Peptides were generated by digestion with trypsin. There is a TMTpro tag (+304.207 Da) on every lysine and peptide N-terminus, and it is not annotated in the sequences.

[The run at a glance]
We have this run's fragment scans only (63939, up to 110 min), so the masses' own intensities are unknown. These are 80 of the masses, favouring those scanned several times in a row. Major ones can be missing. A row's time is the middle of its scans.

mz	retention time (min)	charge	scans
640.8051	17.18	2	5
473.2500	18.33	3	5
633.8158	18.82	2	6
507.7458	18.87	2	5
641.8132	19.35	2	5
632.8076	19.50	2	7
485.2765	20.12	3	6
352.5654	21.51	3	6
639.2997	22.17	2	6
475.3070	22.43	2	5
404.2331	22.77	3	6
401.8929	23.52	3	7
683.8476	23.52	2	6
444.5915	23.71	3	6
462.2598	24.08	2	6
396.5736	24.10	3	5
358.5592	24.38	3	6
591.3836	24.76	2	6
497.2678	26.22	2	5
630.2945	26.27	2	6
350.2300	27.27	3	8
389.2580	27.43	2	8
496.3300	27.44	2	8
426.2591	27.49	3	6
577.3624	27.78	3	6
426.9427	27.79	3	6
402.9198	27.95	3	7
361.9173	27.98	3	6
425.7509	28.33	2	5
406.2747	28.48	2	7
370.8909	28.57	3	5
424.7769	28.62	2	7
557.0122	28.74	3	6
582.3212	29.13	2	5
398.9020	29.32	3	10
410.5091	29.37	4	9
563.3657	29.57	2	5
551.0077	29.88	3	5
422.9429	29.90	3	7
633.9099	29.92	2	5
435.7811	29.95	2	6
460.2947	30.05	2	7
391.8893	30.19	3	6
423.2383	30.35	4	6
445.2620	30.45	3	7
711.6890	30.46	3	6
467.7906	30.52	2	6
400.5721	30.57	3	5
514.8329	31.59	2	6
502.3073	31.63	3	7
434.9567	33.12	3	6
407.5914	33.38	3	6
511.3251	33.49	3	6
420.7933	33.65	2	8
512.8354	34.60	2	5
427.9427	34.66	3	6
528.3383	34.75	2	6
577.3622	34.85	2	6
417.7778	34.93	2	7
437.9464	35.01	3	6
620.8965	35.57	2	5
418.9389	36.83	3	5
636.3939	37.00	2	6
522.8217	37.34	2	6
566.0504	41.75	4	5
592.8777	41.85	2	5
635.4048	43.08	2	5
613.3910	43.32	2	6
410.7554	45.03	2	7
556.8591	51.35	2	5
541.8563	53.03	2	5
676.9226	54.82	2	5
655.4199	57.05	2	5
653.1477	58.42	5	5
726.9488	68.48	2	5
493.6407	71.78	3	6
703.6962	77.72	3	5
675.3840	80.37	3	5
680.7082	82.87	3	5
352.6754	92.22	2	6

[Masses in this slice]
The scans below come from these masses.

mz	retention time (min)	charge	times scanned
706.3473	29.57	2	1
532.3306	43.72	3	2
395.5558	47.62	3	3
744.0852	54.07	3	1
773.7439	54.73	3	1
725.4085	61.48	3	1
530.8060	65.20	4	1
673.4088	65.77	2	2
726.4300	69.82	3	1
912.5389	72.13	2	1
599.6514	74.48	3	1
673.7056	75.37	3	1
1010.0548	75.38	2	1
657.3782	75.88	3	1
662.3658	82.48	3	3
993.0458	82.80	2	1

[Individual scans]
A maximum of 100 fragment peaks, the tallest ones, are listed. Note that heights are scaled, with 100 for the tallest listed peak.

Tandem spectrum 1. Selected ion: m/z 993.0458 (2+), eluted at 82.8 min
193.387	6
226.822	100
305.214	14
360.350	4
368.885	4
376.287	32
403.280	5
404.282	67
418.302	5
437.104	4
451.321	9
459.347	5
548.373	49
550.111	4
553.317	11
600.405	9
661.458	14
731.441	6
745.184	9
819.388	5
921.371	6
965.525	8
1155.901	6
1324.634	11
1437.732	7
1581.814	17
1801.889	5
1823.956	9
Peak labels: 451.321 -> y1; 548.373 -> y2; 661.458 -> y3; 1581.814 -> y11; 404.282 -> b1; 600.405 -> b3; 731.441 -> b4; 1324.634 -> b9; 1437.732 -> b10; 376.287 -> a1; 305.214 -> tag ion
Best match: VPVMFDSEDLPK 0.99

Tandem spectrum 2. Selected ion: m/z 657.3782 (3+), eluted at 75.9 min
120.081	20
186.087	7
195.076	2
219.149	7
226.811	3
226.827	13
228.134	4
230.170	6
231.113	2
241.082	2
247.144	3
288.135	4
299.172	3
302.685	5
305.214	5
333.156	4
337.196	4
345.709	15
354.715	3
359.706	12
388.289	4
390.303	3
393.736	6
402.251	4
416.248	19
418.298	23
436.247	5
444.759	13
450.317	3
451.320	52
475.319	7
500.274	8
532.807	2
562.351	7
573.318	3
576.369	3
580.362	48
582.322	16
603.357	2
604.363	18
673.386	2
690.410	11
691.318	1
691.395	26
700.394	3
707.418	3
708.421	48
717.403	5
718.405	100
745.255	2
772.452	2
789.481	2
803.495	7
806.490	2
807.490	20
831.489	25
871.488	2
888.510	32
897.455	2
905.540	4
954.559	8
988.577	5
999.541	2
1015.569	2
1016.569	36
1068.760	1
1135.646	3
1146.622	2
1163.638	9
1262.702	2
Peak labels: 451.320 -> y1; 580.362 -> y2; 708.421 -> y3; 354.715 -> y3++; 807.490 -> y4; 954.559 -> y5; 418.298 -> b1; 475.319 -> b2; 604.363 -> b3; 718.405 -> b4; 831.489 -> b5; 888.510 -> b6; 1016.569 -> b7; 1163.638 -> b8; 1262.702 -> b9; 562.351 -> y2-H2O; 690.410 -> y3-H2O; 691.395 -> y3-NH3; 345.709 -> y3-H2O++; 789.481 -> y4-H2O; 532.807 -> y6-H2O++; 700.394 -> b4-H2O; 871.488 -> b6-NH3; 999.541 -> b7-NH3; 390.303 -> a1; 576.369 -> a3; 803.495 -> a5; 988.577 -> a7; 1135.646 -> a8; 186.087 -> internal-GQ; 219.149 -> internal-FV-CO; 228.134 -> internal-NL; 247.144 -> internal-FV; 299.172 -> internal-LGQ; 333.156 -> internal-GQF; 120.081 -> F immonium; 305.214 -> tag ion
Best match: IGENLGQFVQEK 0.99

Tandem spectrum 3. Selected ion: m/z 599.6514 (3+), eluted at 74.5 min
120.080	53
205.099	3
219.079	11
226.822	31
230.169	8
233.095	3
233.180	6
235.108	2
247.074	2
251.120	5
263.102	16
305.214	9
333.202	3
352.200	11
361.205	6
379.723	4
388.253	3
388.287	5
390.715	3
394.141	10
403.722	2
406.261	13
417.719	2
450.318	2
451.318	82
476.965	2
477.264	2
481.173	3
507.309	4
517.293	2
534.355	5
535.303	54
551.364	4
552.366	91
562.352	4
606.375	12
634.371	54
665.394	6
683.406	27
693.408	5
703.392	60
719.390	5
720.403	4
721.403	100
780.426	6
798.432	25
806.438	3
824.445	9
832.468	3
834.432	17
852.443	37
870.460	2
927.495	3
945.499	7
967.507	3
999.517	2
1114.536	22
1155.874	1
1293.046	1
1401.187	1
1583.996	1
Peak labels: 451.318 -> y1; 552.366 -> y2; 683.406 -> y3; 798.432 -> y4; 945.499 -> y5; 406.261 -> b1; 535.303 -> b2; 634.371 -> b3; 721.403 -> b4; 852.443 -> b5; 999.517 -> b6; 1114.536 -> b7; 534.355 -> y2-H2O; 665.394 -> y3-H2O; 333.202 -> y3-H2O++; 780.426 -> y4-H2O; 390.715 -> y4-H2O++; 927.495 -> y5-H2O; 517.293 -> b2-H2O; 703.392 -> b4-H2O; 834.432 -> b5-H2O; 507.309 -> a2; 606.375 -> a3; 693.408 -> a4; 824.445 -> a5; 205.099 -> internal-MT-CO; 219.079 -> internal-SM; 233.095 -> internal-MT; 235.108 -> internal-FD-CO; 247.074 -> internal-DM; 263.102 -> internal-FD; 394.141 -> internal-MFD; 481.173 -> internal-SMFD; 120.080 -> F immonium; 305.214 -> tag ion
Best match: TQ[+0.9840]VSMFDMTK 0.99

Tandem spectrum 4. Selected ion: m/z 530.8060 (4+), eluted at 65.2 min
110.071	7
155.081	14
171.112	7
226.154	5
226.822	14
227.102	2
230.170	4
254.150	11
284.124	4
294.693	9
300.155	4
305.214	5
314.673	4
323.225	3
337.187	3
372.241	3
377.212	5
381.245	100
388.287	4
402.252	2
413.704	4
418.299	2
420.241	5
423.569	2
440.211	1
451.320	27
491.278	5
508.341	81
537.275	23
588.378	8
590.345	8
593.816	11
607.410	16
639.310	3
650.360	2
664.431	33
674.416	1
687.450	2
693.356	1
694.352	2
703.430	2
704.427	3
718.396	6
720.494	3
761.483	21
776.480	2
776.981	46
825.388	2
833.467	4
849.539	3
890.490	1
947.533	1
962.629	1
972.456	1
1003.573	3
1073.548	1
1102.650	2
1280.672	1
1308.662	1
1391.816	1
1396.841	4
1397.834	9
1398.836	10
Peak labels: -
Best match: not identified

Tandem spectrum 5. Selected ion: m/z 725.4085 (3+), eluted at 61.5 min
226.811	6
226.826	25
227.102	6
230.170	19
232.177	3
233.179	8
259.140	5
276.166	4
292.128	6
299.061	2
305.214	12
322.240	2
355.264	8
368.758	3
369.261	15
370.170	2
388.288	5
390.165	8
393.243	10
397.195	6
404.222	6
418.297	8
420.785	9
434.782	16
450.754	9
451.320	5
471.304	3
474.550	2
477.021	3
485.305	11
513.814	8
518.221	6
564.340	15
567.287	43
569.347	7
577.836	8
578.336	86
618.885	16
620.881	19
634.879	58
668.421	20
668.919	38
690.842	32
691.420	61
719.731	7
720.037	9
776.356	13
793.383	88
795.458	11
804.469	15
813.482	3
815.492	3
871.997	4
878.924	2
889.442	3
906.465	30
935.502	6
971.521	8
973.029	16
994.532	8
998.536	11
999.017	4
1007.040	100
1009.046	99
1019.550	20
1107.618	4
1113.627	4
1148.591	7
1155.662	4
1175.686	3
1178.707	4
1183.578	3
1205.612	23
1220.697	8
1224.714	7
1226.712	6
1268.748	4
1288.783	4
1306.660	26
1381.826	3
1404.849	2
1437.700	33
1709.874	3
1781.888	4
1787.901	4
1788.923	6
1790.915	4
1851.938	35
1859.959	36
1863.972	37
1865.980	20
Peak labels: 276.166 -> y2; 404.222 -> y3; 567.287 -> y4; 793.383 -> y6; 397.195 -> y6++; 906.465 -> y7; 1019.550 -> y8; 1148.591 -> y9; 1205.612 -> y10; 1306.660 -> y11; 1437.700 -> y12; 369.261 -> b1++; 434.782 -> b2++; 485.305 -> b3++; 513.814 -> b4++; 1155.662 -> b5; 578.336 -> b5++; 1268.748 -> b6; 634.879 -> b6++; 1381.826 -> b7; 691.420 -> b7++; 804.469 -> b9++; 259.140 -> y2-NH3; 776.356 -> y6-NH3; 889.442 -> y7-NH3; 795.458 -> b9-H2O++; 719.731 -> p-NH3+++; 227.102 -> internal-PE; 292.128 -> internal-YQ; 390.165 -> internal-PEY; 518.221 -> internal-PEYQ; 305.214 -> tag ion
Best match: KMTGEILPEYQTR 0.99

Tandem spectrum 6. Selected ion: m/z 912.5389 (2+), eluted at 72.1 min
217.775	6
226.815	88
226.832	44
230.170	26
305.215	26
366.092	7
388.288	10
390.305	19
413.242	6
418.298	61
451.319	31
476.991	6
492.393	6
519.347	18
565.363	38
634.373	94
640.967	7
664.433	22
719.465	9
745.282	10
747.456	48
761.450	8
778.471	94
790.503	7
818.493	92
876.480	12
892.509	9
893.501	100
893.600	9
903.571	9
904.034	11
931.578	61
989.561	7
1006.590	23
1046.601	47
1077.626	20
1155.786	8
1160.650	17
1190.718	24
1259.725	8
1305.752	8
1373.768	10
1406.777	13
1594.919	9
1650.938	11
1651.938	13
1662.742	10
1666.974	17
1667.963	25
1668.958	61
Peak labels: 451.319 -> y1; 565.363 -> y2; 664.433 -> y3; 778.471 -> y4; 893.501 -> y5; 1006.590 -> y6; 1077.626 -> y7; 1190.718 -> y8; 1305.752 -> y9; 1406.777 -> y10; 418.298 -> b1; 519.347 -> b2; 634.373 -> b3; 747.456 -> b4; 818.493 -> b5; 931.578 -> b6; 1046.601 -> b7; 1160.650 -> b8; 1259.725 -> b9; 1373.768 -> b10; 761.450 -> y4-NH3; 876.480 -> y5-NH3; 989.561 -> y6-NH3; 390.305 -> a1; 719.465 -> a4; 790.503 -> a5; 904.034 -> p-NH3++; 413.242 -> internal-DLAI; 305.215 -> tag ion
Best match: LTDLAIN[+0.9840]NVNK 0.50; LTDLALN[+0.9840]NVNK 0.50

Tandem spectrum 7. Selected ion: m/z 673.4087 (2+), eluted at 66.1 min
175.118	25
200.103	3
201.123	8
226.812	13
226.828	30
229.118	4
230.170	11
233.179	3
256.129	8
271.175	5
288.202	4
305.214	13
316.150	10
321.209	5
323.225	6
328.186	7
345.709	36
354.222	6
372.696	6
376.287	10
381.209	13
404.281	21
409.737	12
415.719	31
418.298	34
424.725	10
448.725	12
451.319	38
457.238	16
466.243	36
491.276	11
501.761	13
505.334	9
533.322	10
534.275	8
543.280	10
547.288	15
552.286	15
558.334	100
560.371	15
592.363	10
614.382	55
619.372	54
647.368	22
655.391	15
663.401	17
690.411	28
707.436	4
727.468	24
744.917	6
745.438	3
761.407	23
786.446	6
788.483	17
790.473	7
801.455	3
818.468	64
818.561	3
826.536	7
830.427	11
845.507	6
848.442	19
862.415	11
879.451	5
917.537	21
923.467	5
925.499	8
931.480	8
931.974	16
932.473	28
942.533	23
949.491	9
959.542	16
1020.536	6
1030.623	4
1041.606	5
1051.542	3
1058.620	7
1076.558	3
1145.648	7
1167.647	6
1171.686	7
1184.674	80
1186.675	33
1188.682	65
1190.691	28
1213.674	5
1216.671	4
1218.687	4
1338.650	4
Peak labels: 175.118 -> y1; 288.202 -> y2; 558.334 -> y5; 786.446 -> y7; 942.533 -> y9; 404.281 -> b1; 560.371 -> b3; 788.483 -> b5; 845.507 -> b6; 959.542 -> b7; 1058.620 -> b8; 271.175 -> y2-NH3; 376.287 -> a1; 1030.623 -> a8; 305.214 -> tag ion
Best match: VGVLDGNVIR 0.99
Probable co-eluting peptide: IDNNSTATAVLYK [z=3] - 451.319 -> y1; 533.322 -> b2; 614.382 -> y2; 647.368 -> b3; 727.468 -> y3; 761.407 -> b4; 826.536 -> y4; 848.442 -> b5; 949.491 -> b6

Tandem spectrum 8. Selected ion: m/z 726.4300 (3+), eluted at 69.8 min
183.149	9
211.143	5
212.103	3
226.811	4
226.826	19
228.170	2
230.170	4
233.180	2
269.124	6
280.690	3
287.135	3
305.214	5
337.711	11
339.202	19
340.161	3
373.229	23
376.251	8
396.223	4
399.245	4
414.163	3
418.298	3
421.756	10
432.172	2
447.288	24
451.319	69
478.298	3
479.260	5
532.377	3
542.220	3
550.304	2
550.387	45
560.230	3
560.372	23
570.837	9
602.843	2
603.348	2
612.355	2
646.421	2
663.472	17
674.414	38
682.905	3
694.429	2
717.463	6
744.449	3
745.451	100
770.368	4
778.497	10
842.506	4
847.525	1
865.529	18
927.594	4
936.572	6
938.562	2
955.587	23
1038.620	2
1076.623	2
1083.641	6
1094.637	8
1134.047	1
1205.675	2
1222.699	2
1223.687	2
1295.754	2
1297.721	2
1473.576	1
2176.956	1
Peak labels: 451.319 -> y1; 550.387 -> y2; 663.472 -> y3; 778.497 -> y4; 865.529 -> y5; 936.572 -> y6; 1094.637 -> y8; 1222.699 -> y9; 376.251 -> b1; 447.288 -> b2; 560.372 -> b3; 674.414 -> b4; 745.451 -> b5; 842.506 -> b6; 955.587 -> b7; 1083.641 -> b8; 847.525 -> y5-H2O; 1076.623 -> y8-H2O; 1205.675 -> y9-NH3; 602.843 -> y9-H2O++; 938.562 -> b7-NH3; 532.377 -> a3; 646.421 -> a4; 927.594 -> a7; 183.149 -> internal-PI-CO; 211.143 -> internal-PI; 269.124 -> internal-QGT-H2O; 287.135 -> internal-QGT; 339.202 -> internal-PIQ; 396.223 -> internal-INAP; 305.214 -> tag ion; 603.348 -> y9-H2O++ iso1
Best match: AAINAPIQGTASDLVK 0.99

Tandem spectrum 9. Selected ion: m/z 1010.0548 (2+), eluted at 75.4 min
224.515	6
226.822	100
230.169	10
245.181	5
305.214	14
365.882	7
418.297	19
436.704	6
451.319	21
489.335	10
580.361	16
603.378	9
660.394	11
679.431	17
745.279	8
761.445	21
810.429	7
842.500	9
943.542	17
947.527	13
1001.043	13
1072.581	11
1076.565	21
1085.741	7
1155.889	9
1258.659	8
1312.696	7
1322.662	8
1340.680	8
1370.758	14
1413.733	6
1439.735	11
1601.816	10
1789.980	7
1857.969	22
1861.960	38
Peak labels: 451.319 -> y1; 580.361 -> y2; 679.431 -> y3; 842.500 -> y4; 943.542 -> y5; 1072.581 -> y6; 1258.659 -> y7; 1601.816 -> y11; 418.297 -> b1; 489.335 -> b2; 603.378 -> b3; 660.394 -> b4; 761.445 -> b5; 947.527 -> b6; 1076.565 -> b7; 1340.680 -> b9; 1439.735 -> b10; 1322.662 -> b9-H2O; 1001.043 -> p-H2O++; 305.214 -> tag ion
Best match: LANGTWETYVEK 0.99

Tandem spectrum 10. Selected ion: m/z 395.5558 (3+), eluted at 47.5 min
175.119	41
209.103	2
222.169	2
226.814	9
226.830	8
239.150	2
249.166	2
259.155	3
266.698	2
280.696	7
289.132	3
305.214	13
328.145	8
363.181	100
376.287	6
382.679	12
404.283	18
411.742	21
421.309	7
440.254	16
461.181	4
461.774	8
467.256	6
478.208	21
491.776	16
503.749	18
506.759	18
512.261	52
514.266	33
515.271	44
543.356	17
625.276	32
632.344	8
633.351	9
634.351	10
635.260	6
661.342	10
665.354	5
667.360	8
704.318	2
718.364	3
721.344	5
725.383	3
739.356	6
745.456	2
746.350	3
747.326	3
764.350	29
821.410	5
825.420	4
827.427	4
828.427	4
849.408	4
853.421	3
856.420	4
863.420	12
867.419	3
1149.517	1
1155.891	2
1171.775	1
Peak labels: 175.119 -> y1; 363.181 -> y3; 478.208 -> y4; 625.276 -> y5; 404.283 -> b1; 280.696 -> b2++; 411.742 -> b4++; 440.254 -> b5++; 289.132 -> y2-NH3; 461.181 -> y4-NH3; 764.350 -> y6-NH3; 382.679 -> y6-NH3++; 543.356 -> b2-NH3; 376.287 -> a1; 305.214 -> tag ion
Best match: VRFDGMR 0.99

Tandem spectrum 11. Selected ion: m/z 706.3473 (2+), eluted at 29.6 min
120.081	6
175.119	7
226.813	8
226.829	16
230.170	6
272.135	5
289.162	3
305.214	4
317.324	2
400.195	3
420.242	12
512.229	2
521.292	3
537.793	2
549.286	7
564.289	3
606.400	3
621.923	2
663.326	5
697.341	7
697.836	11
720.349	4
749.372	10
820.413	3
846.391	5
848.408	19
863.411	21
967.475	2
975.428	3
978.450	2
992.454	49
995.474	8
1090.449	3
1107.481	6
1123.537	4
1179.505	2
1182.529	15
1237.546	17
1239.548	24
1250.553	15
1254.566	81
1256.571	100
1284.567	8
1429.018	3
Peak labels: 175.119 -> y1; 289.162 -> y2; 564.289 -> y4; 749.372 -> y6; 863.411 -> y7; 992.454 -> y8; 420.242 -> b1; 549.286 -> b2; 663.326 -> b3; 720.349 -> b4; 848.408 -> b5; 995.474 -> b6; 1123.537 -> b7; 272.135 -> y2-NH3; 400.195 -> y3-NH3; 846.391 -> y7-NH3; 975.428 -> y8-NH3; 978.450 -> b6-NH3; 521.292 -> a2; 820.413 -> a5; 967.475 -> a6; 697.341 -> p-H2O++; 697.836 -> p-NH3++; 120.081 -> F immonium; 305.214 -> tag ion
Best match: DENGQFQNR 0.99

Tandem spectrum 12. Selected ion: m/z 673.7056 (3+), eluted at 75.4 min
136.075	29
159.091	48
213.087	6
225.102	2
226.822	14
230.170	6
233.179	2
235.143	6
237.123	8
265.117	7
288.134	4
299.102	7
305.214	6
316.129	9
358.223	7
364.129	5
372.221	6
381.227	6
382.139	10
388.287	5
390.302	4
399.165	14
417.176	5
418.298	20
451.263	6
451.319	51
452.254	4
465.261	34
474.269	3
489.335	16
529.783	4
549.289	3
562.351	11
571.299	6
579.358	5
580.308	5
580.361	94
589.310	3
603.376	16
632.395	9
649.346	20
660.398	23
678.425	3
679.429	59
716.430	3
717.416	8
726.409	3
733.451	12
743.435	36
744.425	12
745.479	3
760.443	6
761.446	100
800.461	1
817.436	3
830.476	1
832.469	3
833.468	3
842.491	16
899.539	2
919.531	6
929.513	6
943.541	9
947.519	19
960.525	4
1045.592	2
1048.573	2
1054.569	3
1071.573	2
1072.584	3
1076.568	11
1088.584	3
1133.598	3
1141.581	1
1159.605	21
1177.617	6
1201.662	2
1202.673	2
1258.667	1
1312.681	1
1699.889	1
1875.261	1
Same neutral mass as scan 9, at another charge and at about the same time. Shared peaks include that scan's b7, y1, y2, y3, y4, y5, y6 and y7.
Peak labels: 451.319 -> y1; 580.361 -> y2; 679.429 -> y3; 842.491 -> y4; 943.541 -> y5; 1072.584 -> y6; 1258.667 -> y7; 418.298 -> b1; 489.335 -> b2; 603.376 -> b3; 660.398 -> b4; 761.446 -> b5; 947.519 -> b6; 1076.568 -> b7; 1177.617 -> b8; 562.351 -> y2-H2O; 1054.569 -> y6-H2O; 743.435 -> b5-H2O; 744.425 -> b5-NH3; 929.513 -> b6-H2O; 1159.605 -> b8-H2O; 390.302 -> a1; 733.451 -> a5; 919.531 -> a6; 1048.573 -> a7; 237.123 -> internal-TY-CO; 265.117 -> internal-TY; 288.134 -> internal-TW; 316.129 -> internal-WE; 399.165 -> internal-TWE-H2O; 417.176 -> internal-TWE; 136.075 -> Y immonium; 159.091 -> W immonium; 305.214 -> tag ion
Best match: LANGTWETYVEK 0.99

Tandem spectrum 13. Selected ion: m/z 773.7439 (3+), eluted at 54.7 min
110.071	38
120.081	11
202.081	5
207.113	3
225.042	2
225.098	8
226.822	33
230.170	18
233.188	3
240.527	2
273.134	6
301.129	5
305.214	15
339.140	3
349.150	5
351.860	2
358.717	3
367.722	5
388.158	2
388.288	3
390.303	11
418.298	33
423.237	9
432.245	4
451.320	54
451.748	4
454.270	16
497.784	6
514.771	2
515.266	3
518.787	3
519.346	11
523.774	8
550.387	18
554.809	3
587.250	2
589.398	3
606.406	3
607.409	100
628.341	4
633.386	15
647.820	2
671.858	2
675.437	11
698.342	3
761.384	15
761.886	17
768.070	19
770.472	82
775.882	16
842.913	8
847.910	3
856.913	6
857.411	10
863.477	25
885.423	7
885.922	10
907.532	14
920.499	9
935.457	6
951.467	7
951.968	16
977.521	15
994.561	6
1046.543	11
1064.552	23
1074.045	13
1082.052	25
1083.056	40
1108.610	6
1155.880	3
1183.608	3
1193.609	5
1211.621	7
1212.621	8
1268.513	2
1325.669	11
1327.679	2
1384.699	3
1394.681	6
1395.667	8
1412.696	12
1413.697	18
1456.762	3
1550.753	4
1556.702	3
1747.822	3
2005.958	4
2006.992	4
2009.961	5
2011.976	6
Peak labels: 451.320 -> y1; 550.387 -> y2; 607.409 -> y3; 770.472 -> y4; 907.532 -> y5; 454.270 -> y5++; 994.561 -> y6; 497.784 -> y6++; 1108.610 -> y7; 554.809 -> y7++; 628.341 -> y8++; 671.858 -> y9++; 951.467 -> y15++; 418.298 -> b1; 519.346 -> b2; 633.386 -> b3; 863.477 -> b5; 920.499 -> b6; 977.521 -> b7; 1064.552 -> b8; 1211.621 -> b9; 1325.669 -> b10; 1412.696 -> b11; 856.913 -> b13++; 885.423 -> b14++; 589.398 -> y3-H2O; 1046.543 -> b8-H2O; 1193.609 -> b9-H2O; 1394.681 -> b11-H2O; 1395.667 -> b11-NH3; 847.910 -> b13-H2O++; 390.303 -> a1; 1384.699 -> a11; 768.070 -> p-NH3+++; 202.081 -> internal-NS; 225.098 -> internal-SH; 273.134 -> internal-HY-CO; 301.129 -> internal-HY; 339.140 -> internal-NSH; 349.150 -> internal-SFN; 388.158 -> internal-SHY; 110.071 -> H immonium; 120.081 -> F immonium; 305.214 -> tag ion; 857.411 -> b13++ iso1; 885.922 -> b14++ iso1; 1212.621 -> b9 iso1; 1413.697 -> b11 iso1
Best match: ITNTEGGSFNSHYGVK 0.99

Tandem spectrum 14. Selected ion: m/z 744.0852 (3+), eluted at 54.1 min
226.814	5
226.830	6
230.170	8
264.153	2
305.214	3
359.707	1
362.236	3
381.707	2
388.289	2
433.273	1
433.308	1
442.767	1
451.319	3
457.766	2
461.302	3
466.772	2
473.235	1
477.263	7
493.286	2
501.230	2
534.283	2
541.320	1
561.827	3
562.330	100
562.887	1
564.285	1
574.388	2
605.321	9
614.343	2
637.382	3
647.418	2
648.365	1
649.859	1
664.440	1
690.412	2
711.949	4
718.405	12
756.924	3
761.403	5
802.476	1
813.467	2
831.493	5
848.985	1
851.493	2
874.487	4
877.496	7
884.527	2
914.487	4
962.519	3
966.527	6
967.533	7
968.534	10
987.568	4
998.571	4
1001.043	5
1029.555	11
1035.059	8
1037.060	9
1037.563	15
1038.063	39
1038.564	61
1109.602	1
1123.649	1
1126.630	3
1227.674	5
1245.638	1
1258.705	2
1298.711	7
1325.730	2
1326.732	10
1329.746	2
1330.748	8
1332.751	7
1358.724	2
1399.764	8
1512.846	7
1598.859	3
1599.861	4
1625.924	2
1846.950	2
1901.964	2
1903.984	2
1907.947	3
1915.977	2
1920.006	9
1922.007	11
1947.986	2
Peak labels: 664.440 -> y3; 884.527 -> y5; 442.767 -> y5++; 998.571 -> y6; 1126.630 -> y7; 1227.674 -> y8; 614.343 -> y8++; 1298.711 -> y9; 649.859 -> y9++; 1399.764 -> y10; 1512.846 -> y11; 756.924 -> y11++; 1625.924 -> y12; 813.467 -> y12++; 848.985 -> y13++; 877.496 -> y14++; 362.236 -> b1; 477.263 -> b2; 534.283 -> b3; 605.321 -> b4; 718.405 -> b5; 831.493 -> b6; 647.418 -> y3-NH3; 1109.602 -> y7-NH3; 690.412 -> a5; 305.214 -> tag ion
Best match: GDGAILTATQNGYGKR 0.99

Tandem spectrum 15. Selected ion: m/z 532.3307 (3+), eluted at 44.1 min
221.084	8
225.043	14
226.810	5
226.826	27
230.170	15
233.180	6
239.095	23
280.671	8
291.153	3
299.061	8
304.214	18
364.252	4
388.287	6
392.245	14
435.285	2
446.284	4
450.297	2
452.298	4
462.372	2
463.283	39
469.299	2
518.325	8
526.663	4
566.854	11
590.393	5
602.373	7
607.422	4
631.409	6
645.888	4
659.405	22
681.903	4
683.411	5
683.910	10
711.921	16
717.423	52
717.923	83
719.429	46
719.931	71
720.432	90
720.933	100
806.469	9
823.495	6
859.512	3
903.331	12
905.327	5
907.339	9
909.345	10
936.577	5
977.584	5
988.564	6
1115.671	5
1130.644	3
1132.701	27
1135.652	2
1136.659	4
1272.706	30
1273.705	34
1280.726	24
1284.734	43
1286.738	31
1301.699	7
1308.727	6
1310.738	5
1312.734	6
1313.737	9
Peak labels: 607.422 -> y2; 304.214 -> y2++; 823.495 -> y4; 936.577 -> y5; 518.325 -> y6++; 1132.701 -> y7; 566.854 -> y7++; 602.373 -> y8++; 392.245 -> b1; 463.283 -> b2; 659.405 -> b4; 859.512 -> b6; 988.564 -> b7; 590.393 -> y2-NH3; 806.469 -> y4-NH3; 1115.671 -> y7-NH3; 364.252 -> a1; 435.285 -> a2; 631.409 -> a4
Best match: SAPVISEKR 0.99

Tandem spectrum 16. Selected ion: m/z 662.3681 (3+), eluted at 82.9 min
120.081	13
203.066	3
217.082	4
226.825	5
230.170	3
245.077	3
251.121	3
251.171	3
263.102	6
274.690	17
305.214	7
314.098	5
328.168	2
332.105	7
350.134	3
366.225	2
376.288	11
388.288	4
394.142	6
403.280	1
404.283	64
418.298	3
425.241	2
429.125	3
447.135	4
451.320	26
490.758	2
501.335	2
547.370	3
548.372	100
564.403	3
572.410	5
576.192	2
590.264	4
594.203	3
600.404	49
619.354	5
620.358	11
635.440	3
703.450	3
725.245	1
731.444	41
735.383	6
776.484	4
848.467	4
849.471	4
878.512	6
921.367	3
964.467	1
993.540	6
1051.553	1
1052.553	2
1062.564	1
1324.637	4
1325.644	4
The same neutral mass as scan 1, at another charge and at about the same time. Shared peaks include that scan's b1, b3, b4, b9, y1 and y2.
Peak labels: 451.320 -> y1; 548.372 -> y2; 274.690 -> y2++; 776.484 -> y4; 404.283 -> b1; 501.335 -> b2; 600.404 -> b3; 731.444 -> b4; 878.512 -> b5; 993.540 -> b6; 1324.637 -> b9; 1062.564 -> b7-H2O; 376.288 -> a1; 572.410 -> a3; 703.450 -> a4; 203.066 -> internal-DS; 217.082 -> internal-SE; 245.077 -> internal-ED; 263.102 -> internal-FD; 328.168 -> internal-PVM; 350.134 -> internal-FDS; 394.142 -> internal-MFD; 447.135 -> internal-DSED; 590.264 -> internal-PVMFD; 120.081 -> F immonium; 305.214 -> tag ion; 1325.644 -> b9 iso1
Best match: VPVMFDSEDLPK 0.99

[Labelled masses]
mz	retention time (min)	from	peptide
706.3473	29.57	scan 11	DENGQFQNR
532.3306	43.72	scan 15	SAPVISEKR
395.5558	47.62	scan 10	VRFDGMR
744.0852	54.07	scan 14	GDGAILTATQNGYGKR
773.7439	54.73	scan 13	ITNTEGGSFNSHYGVK
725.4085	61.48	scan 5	KMTGEILPEYQTR
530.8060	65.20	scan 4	unknown
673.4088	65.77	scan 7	VGVLDGNVIR
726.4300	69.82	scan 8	AAINAPIQGTASDLVK
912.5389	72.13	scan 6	LTDLAIN[+0.9840]NVNK (I or L uncertain)
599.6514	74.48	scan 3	TQ[+0.9840]VSMFDMTK
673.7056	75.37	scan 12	LANGTWETYVEK
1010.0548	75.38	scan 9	LANGTWETYVEK
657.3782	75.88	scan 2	IGENLGQFVQEK
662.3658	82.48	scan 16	VPVMFDSEDLPK
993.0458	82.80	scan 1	VPVMFDSEDLPK